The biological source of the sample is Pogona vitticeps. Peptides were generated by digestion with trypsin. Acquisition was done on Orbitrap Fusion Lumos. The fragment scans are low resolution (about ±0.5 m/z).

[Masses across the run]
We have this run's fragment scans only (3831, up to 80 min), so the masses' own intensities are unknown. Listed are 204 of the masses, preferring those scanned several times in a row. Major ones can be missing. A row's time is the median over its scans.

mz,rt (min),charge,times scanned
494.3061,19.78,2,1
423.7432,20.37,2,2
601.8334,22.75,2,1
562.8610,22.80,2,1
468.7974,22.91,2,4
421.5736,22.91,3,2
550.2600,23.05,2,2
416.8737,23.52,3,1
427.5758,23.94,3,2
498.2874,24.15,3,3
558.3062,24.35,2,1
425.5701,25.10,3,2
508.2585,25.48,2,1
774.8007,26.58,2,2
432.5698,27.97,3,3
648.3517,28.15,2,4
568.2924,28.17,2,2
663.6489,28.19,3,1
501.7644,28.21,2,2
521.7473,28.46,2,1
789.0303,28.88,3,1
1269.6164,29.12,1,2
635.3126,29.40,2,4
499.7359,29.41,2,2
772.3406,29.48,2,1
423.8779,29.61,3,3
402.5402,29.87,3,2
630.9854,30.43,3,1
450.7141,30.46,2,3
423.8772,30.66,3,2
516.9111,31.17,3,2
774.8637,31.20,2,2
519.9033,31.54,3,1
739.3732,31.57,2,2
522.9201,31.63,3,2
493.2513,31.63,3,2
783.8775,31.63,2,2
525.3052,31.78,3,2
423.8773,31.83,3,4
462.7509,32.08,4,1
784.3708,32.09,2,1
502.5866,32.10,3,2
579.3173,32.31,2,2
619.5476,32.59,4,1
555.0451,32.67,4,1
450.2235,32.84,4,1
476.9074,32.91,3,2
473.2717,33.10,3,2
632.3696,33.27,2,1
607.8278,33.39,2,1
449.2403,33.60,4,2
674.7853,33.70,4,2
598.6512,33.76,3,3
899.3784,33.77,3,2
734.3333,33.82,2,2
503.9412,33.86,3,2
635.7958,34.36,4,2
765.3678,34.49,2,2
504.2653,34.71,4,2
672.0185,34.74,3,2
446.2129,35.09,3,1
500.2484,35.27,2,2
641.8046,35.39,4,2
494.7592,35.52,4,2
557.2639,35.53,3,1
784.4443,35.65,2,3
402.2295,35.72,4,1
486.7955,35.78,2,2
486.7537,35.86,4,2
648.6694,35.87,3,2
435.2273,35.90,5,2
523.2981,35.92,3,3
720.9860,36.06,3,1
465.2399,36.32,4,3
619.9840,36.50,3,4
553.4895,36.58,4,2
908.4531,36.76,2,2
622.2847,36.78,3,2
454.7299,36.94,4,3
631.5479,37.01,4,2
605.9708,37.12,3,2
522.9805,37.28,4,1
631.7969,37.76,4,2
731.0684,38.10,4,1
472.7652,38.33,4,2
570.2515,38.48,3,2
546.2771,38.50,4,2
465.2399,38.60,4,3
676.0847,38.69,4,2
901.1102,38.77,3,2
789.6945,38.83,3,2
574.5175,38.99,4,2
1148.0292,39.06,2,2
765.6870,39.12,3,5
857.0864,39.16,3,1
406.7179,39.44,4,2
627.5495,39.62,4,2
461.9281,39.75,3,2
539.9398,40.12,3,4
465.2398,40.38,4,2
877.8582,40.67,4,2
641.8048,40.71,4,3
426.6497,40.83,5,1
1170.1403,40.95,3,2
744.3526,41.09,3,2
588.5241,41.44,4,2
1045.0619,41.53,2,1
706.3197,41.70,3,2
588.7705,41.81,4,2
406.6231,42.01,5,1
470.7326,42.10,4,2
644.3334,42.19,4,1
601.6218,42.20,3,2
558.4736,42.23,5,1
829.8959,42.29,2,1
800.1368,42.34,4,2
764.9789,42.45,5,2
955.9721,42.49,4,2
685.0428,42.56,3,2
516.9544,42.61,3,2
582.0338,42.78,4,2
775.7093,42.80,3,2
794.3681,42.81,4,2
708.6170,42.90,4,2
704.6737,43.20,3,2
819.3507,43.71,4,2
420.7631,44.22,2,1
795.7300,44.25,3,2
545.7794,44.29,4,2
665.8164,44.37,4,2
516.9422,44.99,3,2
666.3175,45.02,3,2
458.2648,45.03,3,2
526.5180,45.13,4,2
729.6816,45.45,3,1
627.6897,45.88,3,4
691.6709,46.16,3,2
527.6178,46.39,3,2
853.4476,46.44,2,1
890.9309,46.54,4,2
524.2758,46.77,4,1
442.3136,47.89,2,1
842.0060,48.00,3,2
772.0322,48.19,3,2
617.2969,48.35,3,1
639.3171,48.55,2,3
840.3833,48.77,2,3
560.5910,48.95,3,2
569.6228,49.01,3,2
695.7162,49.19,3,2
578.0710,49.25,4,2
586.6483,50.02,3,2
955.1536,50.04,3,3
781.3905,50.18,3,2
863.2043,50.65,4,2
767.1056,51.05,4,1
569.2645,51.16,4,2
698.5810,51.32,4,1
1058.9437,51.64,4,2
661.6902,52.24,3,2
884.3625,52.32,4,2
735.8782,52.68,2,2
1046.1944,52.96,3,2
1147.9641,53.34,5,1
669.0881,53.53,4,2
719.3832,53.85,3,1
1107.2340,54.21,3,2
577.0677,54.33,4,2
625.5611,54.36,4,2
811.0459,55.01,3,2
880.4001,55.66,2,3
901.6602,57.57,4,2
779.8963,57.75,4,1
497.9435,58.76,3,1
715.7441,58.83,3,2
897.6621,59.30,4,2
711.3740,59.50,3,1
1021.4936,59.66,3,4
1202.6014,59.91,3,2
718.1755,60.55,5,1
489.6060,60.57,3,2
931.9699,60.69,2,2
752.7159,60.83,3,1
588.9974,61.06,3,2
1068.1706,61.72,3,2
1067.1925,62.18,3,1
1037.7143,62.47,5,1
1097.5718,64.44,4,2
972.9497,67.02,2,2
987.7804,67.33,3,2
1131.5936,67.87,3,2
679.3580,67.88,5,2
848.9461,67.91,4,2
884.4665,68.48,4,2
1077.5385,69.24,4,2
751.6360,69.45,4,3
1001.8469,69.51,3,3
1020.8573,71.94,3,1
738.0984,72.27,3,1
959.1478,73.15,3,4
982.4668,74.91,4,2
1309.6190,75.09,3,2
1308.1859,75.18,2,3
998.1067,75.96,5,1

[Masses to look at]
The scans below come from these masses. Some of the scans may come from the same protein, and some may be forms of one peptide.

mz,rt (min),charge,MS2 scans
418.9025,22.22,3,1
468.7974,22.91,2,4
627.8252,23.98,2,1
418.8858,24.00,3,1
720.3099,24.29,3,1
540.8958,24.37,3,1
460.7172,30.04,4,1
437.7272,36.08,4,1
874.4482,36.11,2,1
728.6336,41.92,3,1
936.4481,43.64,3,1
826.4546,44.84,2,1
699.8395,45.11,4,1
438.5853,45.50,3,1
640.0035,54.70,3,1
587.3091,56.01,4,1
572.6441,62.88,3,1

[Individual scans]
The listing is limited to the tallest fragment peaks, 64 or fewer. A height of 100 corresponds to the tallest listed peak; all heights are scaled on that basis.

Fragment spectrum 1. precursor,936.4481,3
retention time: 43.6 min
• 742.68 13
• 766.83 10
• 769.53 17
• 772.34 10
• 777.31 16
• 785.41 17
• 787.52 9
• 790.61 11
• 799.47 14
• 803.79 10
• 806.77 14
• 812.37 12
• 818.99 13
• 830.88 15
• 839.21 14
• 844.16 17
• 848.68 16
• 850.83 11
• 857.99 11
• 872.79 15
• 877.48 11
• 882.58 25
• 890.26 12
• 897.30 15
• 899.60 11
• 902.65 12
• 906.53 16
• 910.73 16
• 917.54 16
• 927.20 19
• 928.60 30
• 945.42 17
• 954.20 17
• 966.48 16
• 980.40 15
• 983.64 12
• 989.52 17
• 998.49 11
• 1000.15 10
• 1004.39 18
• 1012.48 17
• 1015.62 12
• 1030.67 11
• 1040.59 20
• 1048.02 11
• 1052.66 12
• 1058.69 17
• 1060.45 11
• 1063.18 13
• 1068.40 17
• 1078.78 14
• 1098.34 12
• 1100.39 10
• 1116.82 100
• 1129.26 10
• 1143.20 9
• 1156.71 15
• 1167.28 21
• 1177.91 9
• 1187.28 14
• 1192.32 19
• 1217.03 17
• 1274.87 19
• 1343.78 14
Putative peptide: MQNTTPSASPNTSFTSDGTPSPAGGIKR, good, 90%
Protein: 5'-3' exoribonuclease (XRN2, A0A6J0TGJ2)
Peak assignments: 785.41: y8; 882.58: y9; 983.64: y10; 1040.59: y11; 1116.82: y23^2; 1167.28: y24^2; 1274.87: y26^2; 1343.78: y14

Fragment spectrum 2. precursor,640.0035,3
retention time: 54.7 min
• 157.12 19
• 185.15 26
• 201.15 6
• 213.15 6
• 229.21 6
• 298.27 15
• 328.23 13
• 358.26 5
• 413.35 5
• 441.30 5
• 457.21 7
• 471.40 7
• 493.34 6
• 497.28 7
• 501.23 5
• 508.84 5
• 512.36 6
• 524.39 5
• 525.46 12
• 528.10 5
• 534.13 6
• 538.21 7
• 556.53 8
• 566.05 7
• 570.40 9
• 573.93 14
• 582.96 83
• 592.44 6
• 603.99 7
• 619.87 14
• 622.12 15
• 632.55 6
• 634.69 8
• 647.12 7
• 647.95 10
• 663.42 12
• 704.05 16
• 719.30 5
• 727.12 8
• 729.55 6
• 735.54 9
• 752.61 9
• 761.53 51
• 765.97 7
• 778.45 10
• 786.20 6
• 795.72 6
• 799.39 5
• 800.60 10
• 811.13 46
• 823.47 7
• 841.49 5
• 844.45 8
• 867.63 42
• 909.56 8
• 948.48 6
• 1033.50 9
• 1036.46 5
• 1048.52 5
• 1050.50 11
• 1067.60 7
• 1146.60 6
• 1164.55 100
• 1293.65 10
Putative peptide: AILVDLEPGTMDSVRSSK, firm, 99%
Protein: Tubulin beta chain (TUBB1, A0A6J0UPE5)
Peak assignments: 157.12: a2; 185.15: b2; 298.27: b3; 512.36: b5; 525.46: y10-H2O^2; 573.93: y11-H2O^2; 582.96: y11^2; 663.42: y6; 704.05: y13^2; 752.61: y14-H2O^2; 761.53: y14^2; 778.45: y7; 799.39: b15^2; 811.13: y15^2; 867.63: y16^2; 909.56: y8; 1050.50: y10-NH3; 1067.60: y10; 1146.60: y11-H2O; 1164.55: y11; 1293.65: y12

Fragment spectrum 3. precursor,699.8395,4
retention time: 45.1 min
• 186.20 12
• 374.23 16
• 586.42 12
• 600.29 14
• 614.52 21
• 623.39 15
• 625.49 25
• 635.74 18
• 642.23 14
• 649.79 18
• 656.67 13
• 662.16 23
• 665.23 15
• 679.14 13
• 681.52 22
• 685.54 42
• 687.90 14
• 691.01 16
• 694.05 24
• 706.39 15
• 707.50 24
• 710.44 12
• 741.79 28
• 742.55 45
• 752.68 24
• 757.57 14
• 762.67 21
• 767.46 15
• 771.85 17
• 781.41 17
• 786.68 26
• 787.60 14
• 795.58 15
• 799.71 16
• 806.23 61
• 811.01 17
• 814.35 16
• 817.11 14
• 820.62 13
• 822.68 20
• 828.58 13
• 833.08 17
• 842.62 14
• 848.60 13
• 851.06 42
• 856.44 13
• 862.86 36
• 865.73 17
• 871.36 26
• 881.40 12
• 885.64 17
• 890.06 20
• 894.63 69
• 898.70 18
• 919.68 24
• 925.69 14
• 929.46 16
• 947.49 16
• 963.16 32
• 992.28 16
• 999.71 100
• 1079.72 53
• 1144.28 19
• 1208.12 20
Putative peptide: GKPVEKC[Carbamidomethyl]PLSGAC[Carbamidomethyl]YSPEFRGQIC[Carbamidomethyl]R, good, 90%
Protein: Coatomer subunit alpha (COPA, A0ABM5F405)
Peak assignments: 186.20: b2; 625.49: y10^2; 781.41: b7-H2O; 822.68: y13^2; 851.06: y14^2; 871.36: y22^3; 894.63: y15^2; 999.71: y17^2; 1079.72: y18^2; 1208.12: y20^2

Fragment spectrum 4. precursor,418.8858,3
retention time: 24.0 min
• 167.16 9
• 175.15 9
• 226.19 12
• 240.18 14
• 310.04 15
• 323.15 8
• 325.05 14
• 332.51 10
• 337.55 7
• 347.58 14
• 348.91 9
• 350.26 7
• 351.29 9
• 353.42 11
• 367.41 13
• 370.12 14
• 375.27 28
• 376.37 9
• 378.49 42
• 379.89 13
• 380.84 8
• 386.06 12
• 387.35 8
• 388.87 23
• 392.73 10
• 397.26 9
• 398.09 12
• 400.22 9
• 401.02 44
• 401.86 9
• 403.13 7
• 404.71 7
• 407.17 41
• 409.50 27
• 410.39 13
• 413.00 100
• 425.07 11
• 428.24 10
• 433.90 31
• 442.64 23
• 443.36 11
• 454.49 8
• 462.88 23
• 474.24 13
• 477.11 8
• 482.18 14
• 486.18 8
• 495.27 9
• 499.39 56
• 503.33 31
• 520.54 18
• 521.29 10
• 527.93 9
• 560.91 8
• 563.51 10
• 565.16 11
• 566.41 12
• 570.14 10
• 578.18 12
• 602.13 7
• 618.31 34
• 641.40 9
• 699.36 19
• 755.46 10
Putative peptide: EKIEHDKAER, firm, 99%
Protein: UBX domain-containing protein 1 (UBXN1, A0ABM5F560)
Peak assignments: 175.15: y1; 240.18: b2-H2O; 375.27: y3; 376.37: y3 13C; 378.49: y6^2; 413.00: precursor-H2O^3; 433.90: y7-H2O^2; 442.64: y7^2; 486.18: y4-NH3; 499.39: y8^2; 503.33: y4; 563.51: y9^2; 618.31: y5; 755.46: y6

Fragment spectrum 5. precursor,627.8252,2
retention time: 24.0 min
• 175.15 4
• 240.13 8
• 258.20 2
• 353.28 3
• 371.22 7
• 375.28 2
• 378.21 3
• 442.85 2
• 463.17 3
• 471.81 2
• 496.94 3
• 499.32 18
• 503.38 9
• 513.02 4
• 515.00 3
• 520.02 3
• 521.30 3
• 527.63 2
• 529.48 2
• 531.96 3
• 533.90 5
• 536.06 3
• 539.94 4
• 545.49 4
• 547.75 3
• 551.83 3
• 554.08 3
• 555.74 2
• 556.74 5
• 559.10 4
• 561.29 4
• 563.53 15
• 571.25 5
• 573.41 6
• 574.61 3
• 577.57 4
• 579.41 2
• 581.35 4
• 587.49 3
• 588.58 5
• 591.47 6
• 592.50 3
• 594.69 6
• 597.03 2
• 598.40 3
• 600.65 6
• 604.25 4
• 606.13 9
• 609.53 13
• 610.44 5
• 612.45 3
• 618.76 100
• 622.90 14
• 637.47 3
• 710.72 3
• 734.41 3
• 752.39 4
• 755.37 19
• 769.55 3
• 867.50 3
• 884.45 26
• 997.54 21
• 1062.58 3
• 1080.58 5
Same neutral mass as scan 4, at another charge and at about the same time. Recurring here: that scan's y1, y3, y4, y6, y6^2, y8^2 and y9^2.
Putative peptide: EKIEHDKAER, firm, 99%
Protein: UBX domain-containing protein 1 (UBXN1, A0ABM5F560)
Peak assignments: 175.15: y1; 240.13: b2-H2O; 258.20: b2; 353.28: b3-H2O; 371.22: b3; 375.28: y3; 378.21: y6^2; 499.32: y8^2; 503.38: y4; 563.53: y9^2; 618.76: precursor-H2O^2; 637.47: b5; 734.41: b6-H2O; 752.39: b6; 755.37: y6; 867.50: y7-NH3; 884.45: y7; 997.54: y8; 1062.58: b9-H2O; 1080.58: b9

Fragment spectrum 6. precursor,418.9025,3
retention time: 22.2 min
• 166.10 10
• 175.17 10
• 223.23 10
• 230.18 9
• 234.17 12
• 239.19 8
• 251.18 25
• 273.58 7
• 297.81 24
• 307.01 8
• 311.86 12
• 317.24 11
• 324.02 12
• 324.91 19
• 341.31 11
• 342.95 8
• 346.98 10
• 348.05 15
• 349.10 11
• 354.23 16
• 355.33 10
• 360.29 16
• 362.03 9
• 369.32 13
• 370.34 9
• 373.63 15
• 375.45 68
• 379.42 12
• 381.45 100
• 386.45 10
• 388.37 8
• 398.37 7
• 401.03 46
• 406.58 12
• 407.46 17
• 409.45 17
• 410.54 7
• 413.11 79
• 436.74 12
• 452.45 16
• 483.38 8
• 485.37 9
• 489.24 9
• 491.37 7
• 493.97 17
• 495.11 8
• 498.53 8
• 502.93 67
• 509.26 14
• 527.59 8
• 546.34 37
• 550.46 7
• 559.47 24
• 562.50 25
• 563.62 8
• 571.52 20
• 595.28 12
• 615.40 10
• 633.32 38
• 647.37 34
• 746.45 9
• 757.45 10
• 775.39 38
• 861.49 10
Putative peptide: LHTKQTGEKGR, firm, 99%
Protein: Succinate--CoA ligase [ADP-forming] subunit beta, mitochondrial (SUCLA2, A0A6J0VG28)
Peak assignments: 175.17: y1; 223.23: a2; 251.18: b2; 273.58: y5^2; 360.29: y3; 381.45: y10^3; 388.37: y7^2; 413.11: precursor-H2O^3; 452.45: y8^2; 489.24: y4; 502.93: y9^2; 546.34: y5; 571.52: y10^2; 647.37: y6; 775.39: y7

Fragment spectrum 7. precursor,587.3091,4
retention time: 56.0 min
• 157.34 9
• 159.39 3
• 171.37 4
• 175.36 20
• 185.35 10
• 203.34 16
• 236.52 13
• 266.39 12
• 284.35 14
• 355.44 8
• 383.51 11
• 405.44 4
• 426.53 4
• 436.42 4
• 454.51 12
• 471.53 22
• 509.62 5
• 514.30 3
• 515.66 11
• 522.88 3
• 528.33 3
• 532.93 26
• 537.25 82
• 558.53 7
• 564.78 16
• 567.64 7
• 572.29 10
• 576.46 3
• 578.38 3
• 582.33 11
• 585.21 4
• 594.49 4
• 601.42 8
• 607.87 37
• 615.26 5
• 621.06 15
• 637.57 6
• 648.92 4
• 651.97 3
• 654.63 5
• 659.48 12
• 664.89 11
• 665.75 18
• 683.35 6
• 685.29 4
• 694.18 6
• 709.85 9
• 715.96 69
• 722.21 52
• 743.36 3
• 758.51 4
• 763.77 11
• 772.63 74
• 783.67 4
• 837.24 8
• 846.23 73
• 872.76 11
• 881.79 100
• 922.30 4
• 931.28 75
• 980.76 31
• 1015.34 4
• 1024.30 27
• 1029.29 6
Putative peptide: TTPSVVAFTNDGERLVGMPAKR, firm, 99%
Protein: Stress-70 protein, mitochondrial (HSPA9, A0A6J0TP95)
Peak assignments: 157.34: y1-H2O; 175.36: y1; 185.35: b2-H2O; 203.34: b2; 236.52: y4^2; 436.42: y8^2; 454.51: y4-NH3; 471.53: y4; 515.66: y14^3; 564.78: y15^3; 659.48: y6; 664.89: y12^2; 722.21: y13^2; 758.51: y7; 763.77: y14-H2O^2; 772.63: y14^2; 837.24: y15-H2O^2; 846.23: y15^2; 881.79: y16^2; 931.28: y17^2; 980.76: y18^2; 1024.30: y19^2

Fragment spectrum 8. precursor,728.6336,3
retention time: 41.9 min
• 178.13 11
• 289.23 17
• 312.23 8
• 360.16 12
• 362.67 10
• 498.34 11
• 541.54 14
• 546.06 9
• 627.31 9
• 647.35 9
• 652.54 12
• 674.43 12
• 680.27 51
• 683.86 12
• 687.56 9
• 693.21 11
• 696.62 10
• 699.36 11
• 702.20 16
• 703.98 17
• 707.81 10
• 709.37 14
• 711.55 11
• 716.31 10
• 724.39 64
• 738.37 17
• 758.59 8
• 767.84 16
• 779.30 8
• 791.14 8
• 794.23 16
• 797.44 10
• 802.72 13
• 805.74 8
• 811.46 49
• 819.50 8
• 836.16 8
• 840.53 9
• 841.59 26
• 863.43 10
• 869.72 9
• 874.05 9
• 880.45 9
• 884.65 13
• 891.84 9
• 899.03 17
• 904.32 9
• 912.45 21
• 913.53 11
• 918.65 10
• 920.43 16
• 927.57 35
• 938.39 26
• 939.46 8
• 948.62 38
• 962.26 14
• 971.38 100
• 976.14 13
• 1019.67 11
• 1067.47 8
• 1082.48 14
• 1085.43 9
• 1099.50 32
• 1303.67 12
Putative peptide: C[Carbamidomethyl]QAGYEGDGFQC[Carbamidomethyl]SPESVHR, firm, 99%
Protein: Nidogen-2 isoform X1 (NID2, A0ABM5FC32)
Peak assignments: 289.23: b2; 312.23: y2; 360.16: b3; 498.34: y4; 627.31: y5; 652.54: y11^2; 687.56: b12^2; 709.37: b6; 724.39: y6; 738.37: y13^2 or a7; 779.30: b14^2; 811.46: y7; 863.43: b8-H2O; 884.65: y15^2; 938.39: b9; 939.46: b9 13C; 948.62: y17^2; 971.38: y8; 1067.47: b10-H2O; 1082.48: y9-NH3; 1085.43: b10; 1099.50: y9; 1303.67: y11

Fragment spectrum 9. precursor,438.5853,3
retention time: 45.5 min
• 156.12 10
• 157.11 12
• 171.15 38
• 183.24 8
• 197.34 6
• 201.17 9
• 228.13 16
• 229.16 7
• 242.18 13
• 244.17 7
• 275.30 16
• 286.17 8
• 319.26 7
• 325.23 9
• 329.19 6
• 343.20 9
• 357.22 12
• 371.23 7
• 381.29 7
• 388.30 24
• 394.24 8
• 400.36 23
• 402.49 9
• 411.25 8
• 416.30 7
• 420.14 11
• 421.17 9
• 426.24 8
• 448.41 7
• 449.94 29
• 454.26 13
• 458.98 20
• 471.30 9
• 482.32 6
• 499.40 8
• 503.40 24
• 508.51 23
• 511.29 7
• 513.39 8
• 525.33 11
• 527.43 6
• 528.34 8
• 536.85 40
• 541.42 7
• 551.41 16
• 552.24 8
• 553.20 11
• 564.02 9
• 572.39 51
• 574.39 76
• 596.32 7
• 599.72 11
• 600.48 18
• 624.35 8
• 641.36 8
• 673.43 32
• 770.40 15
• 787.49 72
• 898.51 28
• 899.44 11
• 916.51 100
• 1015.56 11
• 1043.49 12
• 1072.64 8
Putative peptide: GLAGVENVADLKK, firm, 99%
Protein: Alpha-1,4 glucan phosphorylase (PYGM, A0A6J0UG01)
Peak assignments: 171.15: b2; 242.18: b3; 275.30: y2; 388.30: y3; 394.24: y7^2; 449.94: y8-H2O^2; 458.98: y8^2; 503.40: y4; 508.51: y9^2; 511.29: b11-H2O^2; 527.43: b6; 536.85: y10^2; 572.39: y11^2; 574.39: y5; 624.35: b7-NH3; 641.36: b7; 673.43: y6; 787.49: y7; 898.51: y8-H2O or a10; 916.51: y8; 1015.56: y9; 1072.64: y10

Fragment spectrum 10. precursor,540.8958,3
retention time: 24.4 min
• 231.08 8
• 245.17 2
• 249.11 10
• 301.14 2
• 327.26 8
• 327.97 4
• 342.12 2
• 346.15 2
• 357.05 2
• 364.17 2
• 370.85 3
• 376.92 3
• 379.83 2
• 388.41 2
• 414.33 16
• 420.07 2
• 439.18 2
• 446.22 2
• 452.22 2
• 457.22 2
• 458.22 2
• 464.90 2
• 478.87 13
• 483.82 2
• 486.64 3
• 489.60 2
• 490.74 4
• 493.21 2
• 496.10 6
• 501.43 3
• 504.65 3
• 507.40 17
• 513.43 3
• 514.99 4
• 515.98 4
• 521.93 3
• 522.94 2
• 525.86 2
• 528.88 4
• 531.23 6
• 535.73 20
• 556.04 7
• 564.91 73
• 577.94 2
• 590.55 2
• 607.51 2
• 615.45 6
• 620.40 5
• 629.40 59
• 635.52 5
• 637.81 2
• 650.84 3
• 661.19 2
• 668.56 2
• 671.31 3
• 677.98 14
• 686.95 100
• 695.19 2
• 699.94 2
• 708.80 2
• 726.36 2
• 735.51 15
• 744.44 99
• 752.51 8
Putative peptide: not identified

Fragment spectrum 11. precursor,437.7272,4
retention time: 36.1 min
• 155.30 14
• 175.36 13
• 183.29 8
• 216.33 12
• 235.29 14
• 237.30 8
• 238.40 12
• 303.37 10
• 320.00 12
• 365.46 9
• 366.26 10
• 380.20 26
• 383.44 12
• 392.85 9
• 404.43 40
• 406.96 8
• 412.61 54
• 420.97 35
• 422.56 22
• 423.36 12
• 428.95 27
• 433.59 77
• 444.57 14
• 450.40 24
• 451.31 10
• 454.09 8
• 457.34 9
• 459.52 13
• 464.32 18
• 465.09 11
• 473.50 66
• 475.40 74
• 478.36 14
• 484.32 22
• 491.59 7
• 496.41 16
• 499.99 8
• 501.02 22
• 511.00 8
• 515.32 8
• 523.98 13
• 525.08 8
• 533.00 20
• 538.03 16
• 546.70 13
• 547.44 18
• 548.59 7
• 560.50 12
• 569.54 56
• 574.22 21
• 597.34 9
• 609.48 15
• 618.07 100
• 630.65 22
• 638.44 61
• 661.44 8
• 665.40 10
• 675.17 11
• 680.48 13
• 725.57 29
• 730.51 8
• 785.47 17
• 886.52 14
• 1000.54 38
Putative peptide: QAVTNPHNTFYATKR, firm, 99%
Protein: Stress-70 protein, mitochondrial (HSPA9, A0A6J0TP95)
Peak assignments: 183.29: b2-NH3; 238.40: y4^2; 303.37: y2; 320.00: y5^2; 380.20: y9^3; 404.43: y3; 412.61: y10^3; 433.59: precursor-H2O^4; 457.34: y4-H2O; 473.50: b9-H2O^2; 475.40: y4; 484.32: y12^3; 496.41: b5-H2O; 501.02: y8^2; 569.54: y9^2; 618.07: y10^2; 638.44: y5; 675.17: y11^2; 725.57: y12^2; 730.51: b7-H2O; 785.47: y6; 886.52: y7; 1000.54: y8

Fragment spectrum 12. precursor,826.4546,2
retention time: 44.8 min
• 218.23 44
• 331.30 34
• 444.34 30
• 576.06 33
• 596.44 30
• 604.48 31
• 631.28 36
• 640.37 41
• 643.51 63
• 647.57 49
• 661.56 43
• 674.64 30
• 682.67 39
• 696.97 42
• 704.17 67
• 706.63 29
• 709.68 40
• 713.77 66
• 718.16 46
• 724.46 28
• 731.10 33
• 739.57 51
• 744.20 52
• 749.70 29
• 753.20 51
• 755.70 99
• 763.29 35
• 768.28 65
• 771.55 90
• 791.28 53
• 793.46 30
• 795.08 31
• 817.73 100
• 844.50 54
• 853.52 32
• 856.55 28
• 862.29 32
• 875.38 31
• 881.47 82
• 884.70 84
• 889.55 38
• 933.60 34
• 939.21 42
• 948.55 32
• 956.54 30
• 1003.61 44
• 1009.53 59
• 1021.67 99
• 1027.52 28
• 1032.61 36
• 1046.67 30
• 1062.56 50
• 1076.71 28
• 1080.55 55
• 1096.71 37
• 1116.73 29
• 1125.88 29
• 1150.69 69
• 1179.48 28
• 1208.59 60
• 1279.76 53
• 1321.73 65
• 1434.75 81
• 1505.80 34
Putative peptide: AATEEEHLKAQLLAK, firm, 99%
Protein: MICOS complex subunit MIC19 isoform X1 (CHCHD3, A0A6J0UCK6)
Peak assignments: 218.23: y2; 331.30: y3; 444.34: y4; 576.06: y10^2; 631.28: b6; 640.37: y11^2; 643.51: y6; 755.70: y13^2; 768.28: b7; 771.55: y7; 817.73: precursor-H2O^2; 881.47: b8; 884.70: y8; 1009.53: b9; 1021.67: y9; 1062.56: b10-H2O; 1080.55: b10; 1150.69: y10; 1208.59: b11; 1279.76: y11; 1321.73: b12; 1434.75: b13; 1505.80: b14

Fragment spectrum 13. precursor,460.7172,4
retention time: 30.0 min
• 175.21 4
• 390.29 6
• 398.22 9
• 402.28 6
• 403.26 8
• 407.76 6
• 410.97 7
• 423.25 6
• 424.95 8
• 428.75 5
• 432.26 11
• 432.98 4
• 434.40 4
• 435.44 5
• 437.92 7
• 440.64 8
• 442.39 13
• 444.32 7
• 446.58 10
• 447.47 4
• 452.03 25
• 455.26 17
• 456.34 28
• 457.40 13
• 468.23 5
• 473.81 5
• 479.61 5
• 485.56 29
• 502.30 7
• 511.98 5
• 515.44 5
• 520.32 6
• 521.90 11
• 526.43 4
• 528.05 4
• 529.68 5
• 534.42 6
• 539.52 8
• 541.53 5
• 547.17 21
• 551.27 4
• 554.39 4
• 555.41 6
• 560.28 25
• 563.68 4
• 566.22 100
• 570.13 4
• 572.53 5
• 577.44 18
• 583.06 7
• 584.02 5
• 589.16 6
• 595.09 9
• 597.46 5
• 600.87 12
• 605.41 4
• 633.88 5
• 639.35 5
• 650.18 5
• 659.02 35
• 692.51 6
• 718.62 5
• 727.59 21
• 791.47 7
Putative peptide: GSGGQHYNEDRHVVER, firm, 99%
Protein: SAFB-like transcription modulator isoform X1 (SLTM, A0A6J0SVM1)
Peak assignments: 175.21: y1; 398.22: y6^2; 403.26: y3; 485.56: y11^3; 502.30: y4; 520.32: y8^2; 547.17: y13^3; 566.22: y14^3; 577.44: y9^2; 595.09: y15^3; 639.35: y5; 659.02: y10^2; 727.59: y11^2; 791.47: y12^2

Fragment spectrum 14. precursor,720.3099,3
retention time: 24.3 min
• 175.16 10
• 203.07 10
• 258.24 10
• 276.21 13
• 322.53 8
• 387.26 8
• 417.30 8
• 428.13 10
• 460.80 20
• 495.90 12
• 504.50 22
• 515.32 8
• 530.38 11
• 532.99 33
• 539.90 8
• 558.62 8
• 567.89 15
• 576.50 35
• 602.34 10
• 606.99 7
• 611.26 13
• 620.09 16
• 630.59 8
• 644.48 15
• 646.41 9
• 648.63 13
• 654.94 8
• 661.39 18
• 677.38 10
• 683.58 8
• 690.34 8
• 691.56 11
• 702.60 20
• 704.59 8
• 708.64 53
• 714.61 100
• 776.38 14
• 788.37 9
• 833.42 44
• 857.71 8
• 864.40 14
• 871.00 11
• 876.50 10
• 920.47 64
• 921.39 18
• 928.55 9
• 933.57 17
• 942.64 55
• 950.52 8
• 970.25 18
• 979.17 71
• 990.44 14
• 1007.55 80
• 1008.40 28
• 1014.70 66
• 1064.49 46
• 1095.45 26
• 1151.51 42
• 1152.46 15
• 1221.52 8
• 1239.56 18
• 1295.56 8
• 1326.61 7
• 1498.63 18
Putative peptide: MASERDSSGSSGSSGDQKEEK, firm, 99%
Protein: Stress-70 protein, mitochondrial (HSPA9, A0A6J0TP95)
Peak assignments: 175.16: a2; 203.07: b2; 258.24: y2-H2O or y4-H2O^2; 276.21: y2; 387.26: y3-H2O; 417.30: y7^2; 460.80: y8^2; 495.90: b10-H2O^2; 504.50: y9^2 or b10^2; 515.32: y4-H2O; 532.99: y10^2; 567.89: b12-H2O^2 or y11-NH3^2; 576.50: y11^2; 620.09: y12^2 or b13^2; 648.63: y13^2; 654.94: b14-H2O^2; 661.39: y5; 690.34: b6; 714.61: precursor-H2O^3; 776.38: y6; 833.42: y7; 864.40: b8; 871.00: y17^2; 920.47: y8; 933.57: b19-H2O^2; 942.64: b19^2; 979.17: y19^2; 990.44: y9-NH3 or b10-H2O; 1007.55: y9; 1014.70: y20^2; 1064.49: y10; 1095.45: b11; 1151.51: y11; 1239.56: b13; 1295.56: y13; 1326.61: b14; 1498.63: b16

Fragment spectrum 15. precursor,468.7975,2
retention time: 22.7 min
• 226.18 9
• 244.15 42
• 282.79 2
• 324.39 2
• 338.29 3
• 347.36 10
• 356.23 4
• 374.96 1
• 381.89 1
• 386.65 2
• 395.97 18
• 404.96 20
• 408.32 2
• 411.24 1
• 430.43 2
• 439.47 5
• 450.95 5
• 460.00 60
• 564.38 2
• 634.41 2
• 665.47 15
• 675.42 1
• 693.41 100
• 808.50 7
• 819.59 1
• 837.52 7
Putative peptide: VSAKPLPPK, fair, 70%
Protein: ribonuclease H (TTC31, A0ABM5GL83), if the peptide is right
Peak assignments: 226.18: y2-H2O; 244.15: y2; 347.36: b7^2; 395.97: b8^2; 460.00: precursor-H2O^2; 665.47: a7; 693.41: b7; 837.52: y8

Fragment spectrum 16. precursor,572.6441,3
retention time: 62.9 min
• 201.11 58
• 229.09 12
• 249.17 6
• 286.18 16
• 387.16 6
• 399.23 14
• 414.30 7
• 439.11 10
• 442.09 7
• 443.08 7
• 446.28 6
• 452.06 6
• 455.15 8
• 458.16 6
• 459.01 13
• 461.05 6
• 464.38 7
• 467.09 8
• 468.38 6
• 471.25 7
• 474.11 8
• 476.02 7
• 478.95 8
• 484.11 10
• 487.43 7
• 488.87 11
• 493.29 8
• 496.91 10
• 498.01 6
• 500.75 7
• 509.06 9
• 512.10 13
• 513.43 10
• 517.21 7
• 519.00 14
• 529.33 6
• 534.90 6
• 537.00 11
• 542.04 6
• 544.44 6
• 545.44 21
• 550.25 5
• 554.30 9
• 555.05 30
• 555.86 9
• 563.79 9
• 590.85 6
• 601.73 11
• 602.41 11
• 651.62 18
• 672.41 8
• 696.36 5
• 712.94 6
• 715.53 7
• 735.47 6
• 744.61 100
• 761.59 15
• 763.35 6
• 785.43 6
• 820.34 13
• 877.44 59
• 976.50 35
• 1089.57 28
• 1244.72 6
Putative peptide: DIGEVILVGGMTRMPK, firm, 99%
Protein: Stress-70 protein, mitochondrial (HSPA9, A0A6J0TP95)
Peak assignments: 201.11: a2; 229.09: b2; 286.18: b3; 387.16: a4; 439.11: y8^2; 468.38: b10-H2O^2; 488.87: y9^2; 496.91: y14^3; 545.44: y10^2; 601.73: y11^2; 651.62: y12^2; 735.47: y14-H2O^2; 744.61: y14^2; 763.35: y6; 785.43: b15^2; 820.34: y7; 877.44: y8; 976.50: y9; 1089.57: y10

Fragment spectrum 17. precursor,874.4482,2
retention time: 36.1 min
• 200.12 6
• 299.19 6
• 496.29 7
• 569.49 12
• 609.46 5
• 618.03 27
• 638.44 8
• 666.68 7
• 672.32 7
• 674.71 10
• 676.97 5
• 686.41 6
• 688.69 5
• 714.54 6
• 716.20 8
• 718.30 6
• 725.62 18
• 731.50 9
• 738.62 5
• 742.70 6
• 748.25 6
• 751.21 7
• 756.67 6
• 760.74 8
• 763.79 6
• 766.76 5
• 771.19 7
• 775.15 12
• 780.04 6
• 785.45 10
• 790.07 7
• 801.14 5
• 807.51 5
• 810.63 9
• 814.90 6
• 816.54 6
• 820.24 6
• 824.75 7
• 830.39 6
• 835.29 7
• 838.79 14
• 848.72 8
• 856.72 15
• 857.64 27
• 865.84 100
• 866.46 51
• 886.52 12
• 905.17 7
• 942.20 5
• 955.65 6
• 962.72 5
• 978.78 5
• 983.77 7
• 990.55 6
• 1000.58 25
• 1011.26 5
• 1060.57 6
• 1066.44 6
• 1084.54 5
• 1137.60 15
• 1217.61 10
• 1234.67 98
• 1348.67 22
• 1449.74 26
The same neutral mass as scan 11, at another charge and at about the same time. The peaks in common include that scan's y5, y6, y7, y8, y9^2, y10^2, y11^2 and y12^2.
Putative peptide: QAVTNPHNTFYATKR, firm, 99%
Protein: Stress-70 protein, mitochondrial (HSPA9, A0A6J0TP95)
Peak assignments: 200.12: b2; 299.19: b3; 496.29: b5-H2O; 569.49: y9^2; 618.03: y10^2; 638.44: y5; 674.71: y11^2; 725.62: y12^2; 731.50: b7-NH3; 748.25: b7; 775.15: y13^2; 785.45: y6; 810.63: y14^2; 865.84: precursor-H2O^2; 886.52: y7; 1000.58: y8; 1137.60: y9; 1217.61: y10-NH3; 1234.67: y10; 1348.67: y11; 1449.74: y12

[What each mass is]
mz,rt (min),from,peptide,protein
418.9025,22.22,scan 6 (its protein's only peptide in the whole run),LHTKQTGEKGR,SUCLA2 (rests on one peptide)
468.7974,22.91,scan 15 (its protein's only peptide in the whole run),VSAKPLPPK (uncertain),"TTC31, if the peptide is right (rests on one peptide)"
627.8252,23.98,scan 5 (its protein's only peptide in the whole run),EKIEHDKAER,UBXN1 (rests on one peptide)
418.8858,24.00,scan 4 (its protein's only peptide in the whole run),EKIEHDKAER,UBXN1 (rests on one peptide)
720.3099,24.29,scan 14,MASERDSSGSSGSSGDQKEEK,HSPA9
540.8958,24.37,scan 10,unlabelled,-
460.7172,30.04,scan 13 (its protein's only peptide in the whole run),GSGGQHYNEDRHVVER,SLTM (rests on one peptide)
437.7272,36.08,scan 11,QAVTNPHNTFYATKR,HSPA9
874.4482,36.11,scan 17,QAVTNPHNTFYATKR,HSPA9
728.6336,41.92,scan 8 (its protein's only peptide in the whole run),C[Carbamidomethyl]QAGYEGDGFQC[Carbamidomethyl]SPESVHR,NID2 (rests on one peptide)
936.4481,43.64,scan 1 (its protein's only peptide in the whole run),MQNTTPSASPNTSFTSDGTPSPAGGIKR,XRN2 (rests on one peptide)
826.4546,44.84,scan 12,AATEEEHLKAQLLAK,CHCHD3
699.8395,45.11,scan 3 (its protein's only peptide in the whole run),GKPVEKC[Carbamidomethyl]PLSGAC[Carbamidomethyl]YSPEFRGQIC[Carbamidomethyl]R,COPA (rests on one peptide)
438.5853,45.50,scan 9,GLAGVENVADLKK,PYGM
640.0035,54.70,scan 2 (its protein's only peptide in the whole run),AILVDLEPGTMDSVRSSK,TUBB1 (rests on one peptide)
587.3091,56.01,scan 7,TTPSVVAFTNDGERLVGMPAKR,HSPA9
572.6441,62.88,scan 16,DIGEVILVGGMTRMPK,HSPA9

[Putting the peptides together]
- Scans 7, 11, 14, 16 and 17: 4 peptides of Stress-70 protein, mitochondrial (HSPA9, A0A6J0TP95). These scans cover residues 80-116, 373-388 and 649-669 of its 670 residues.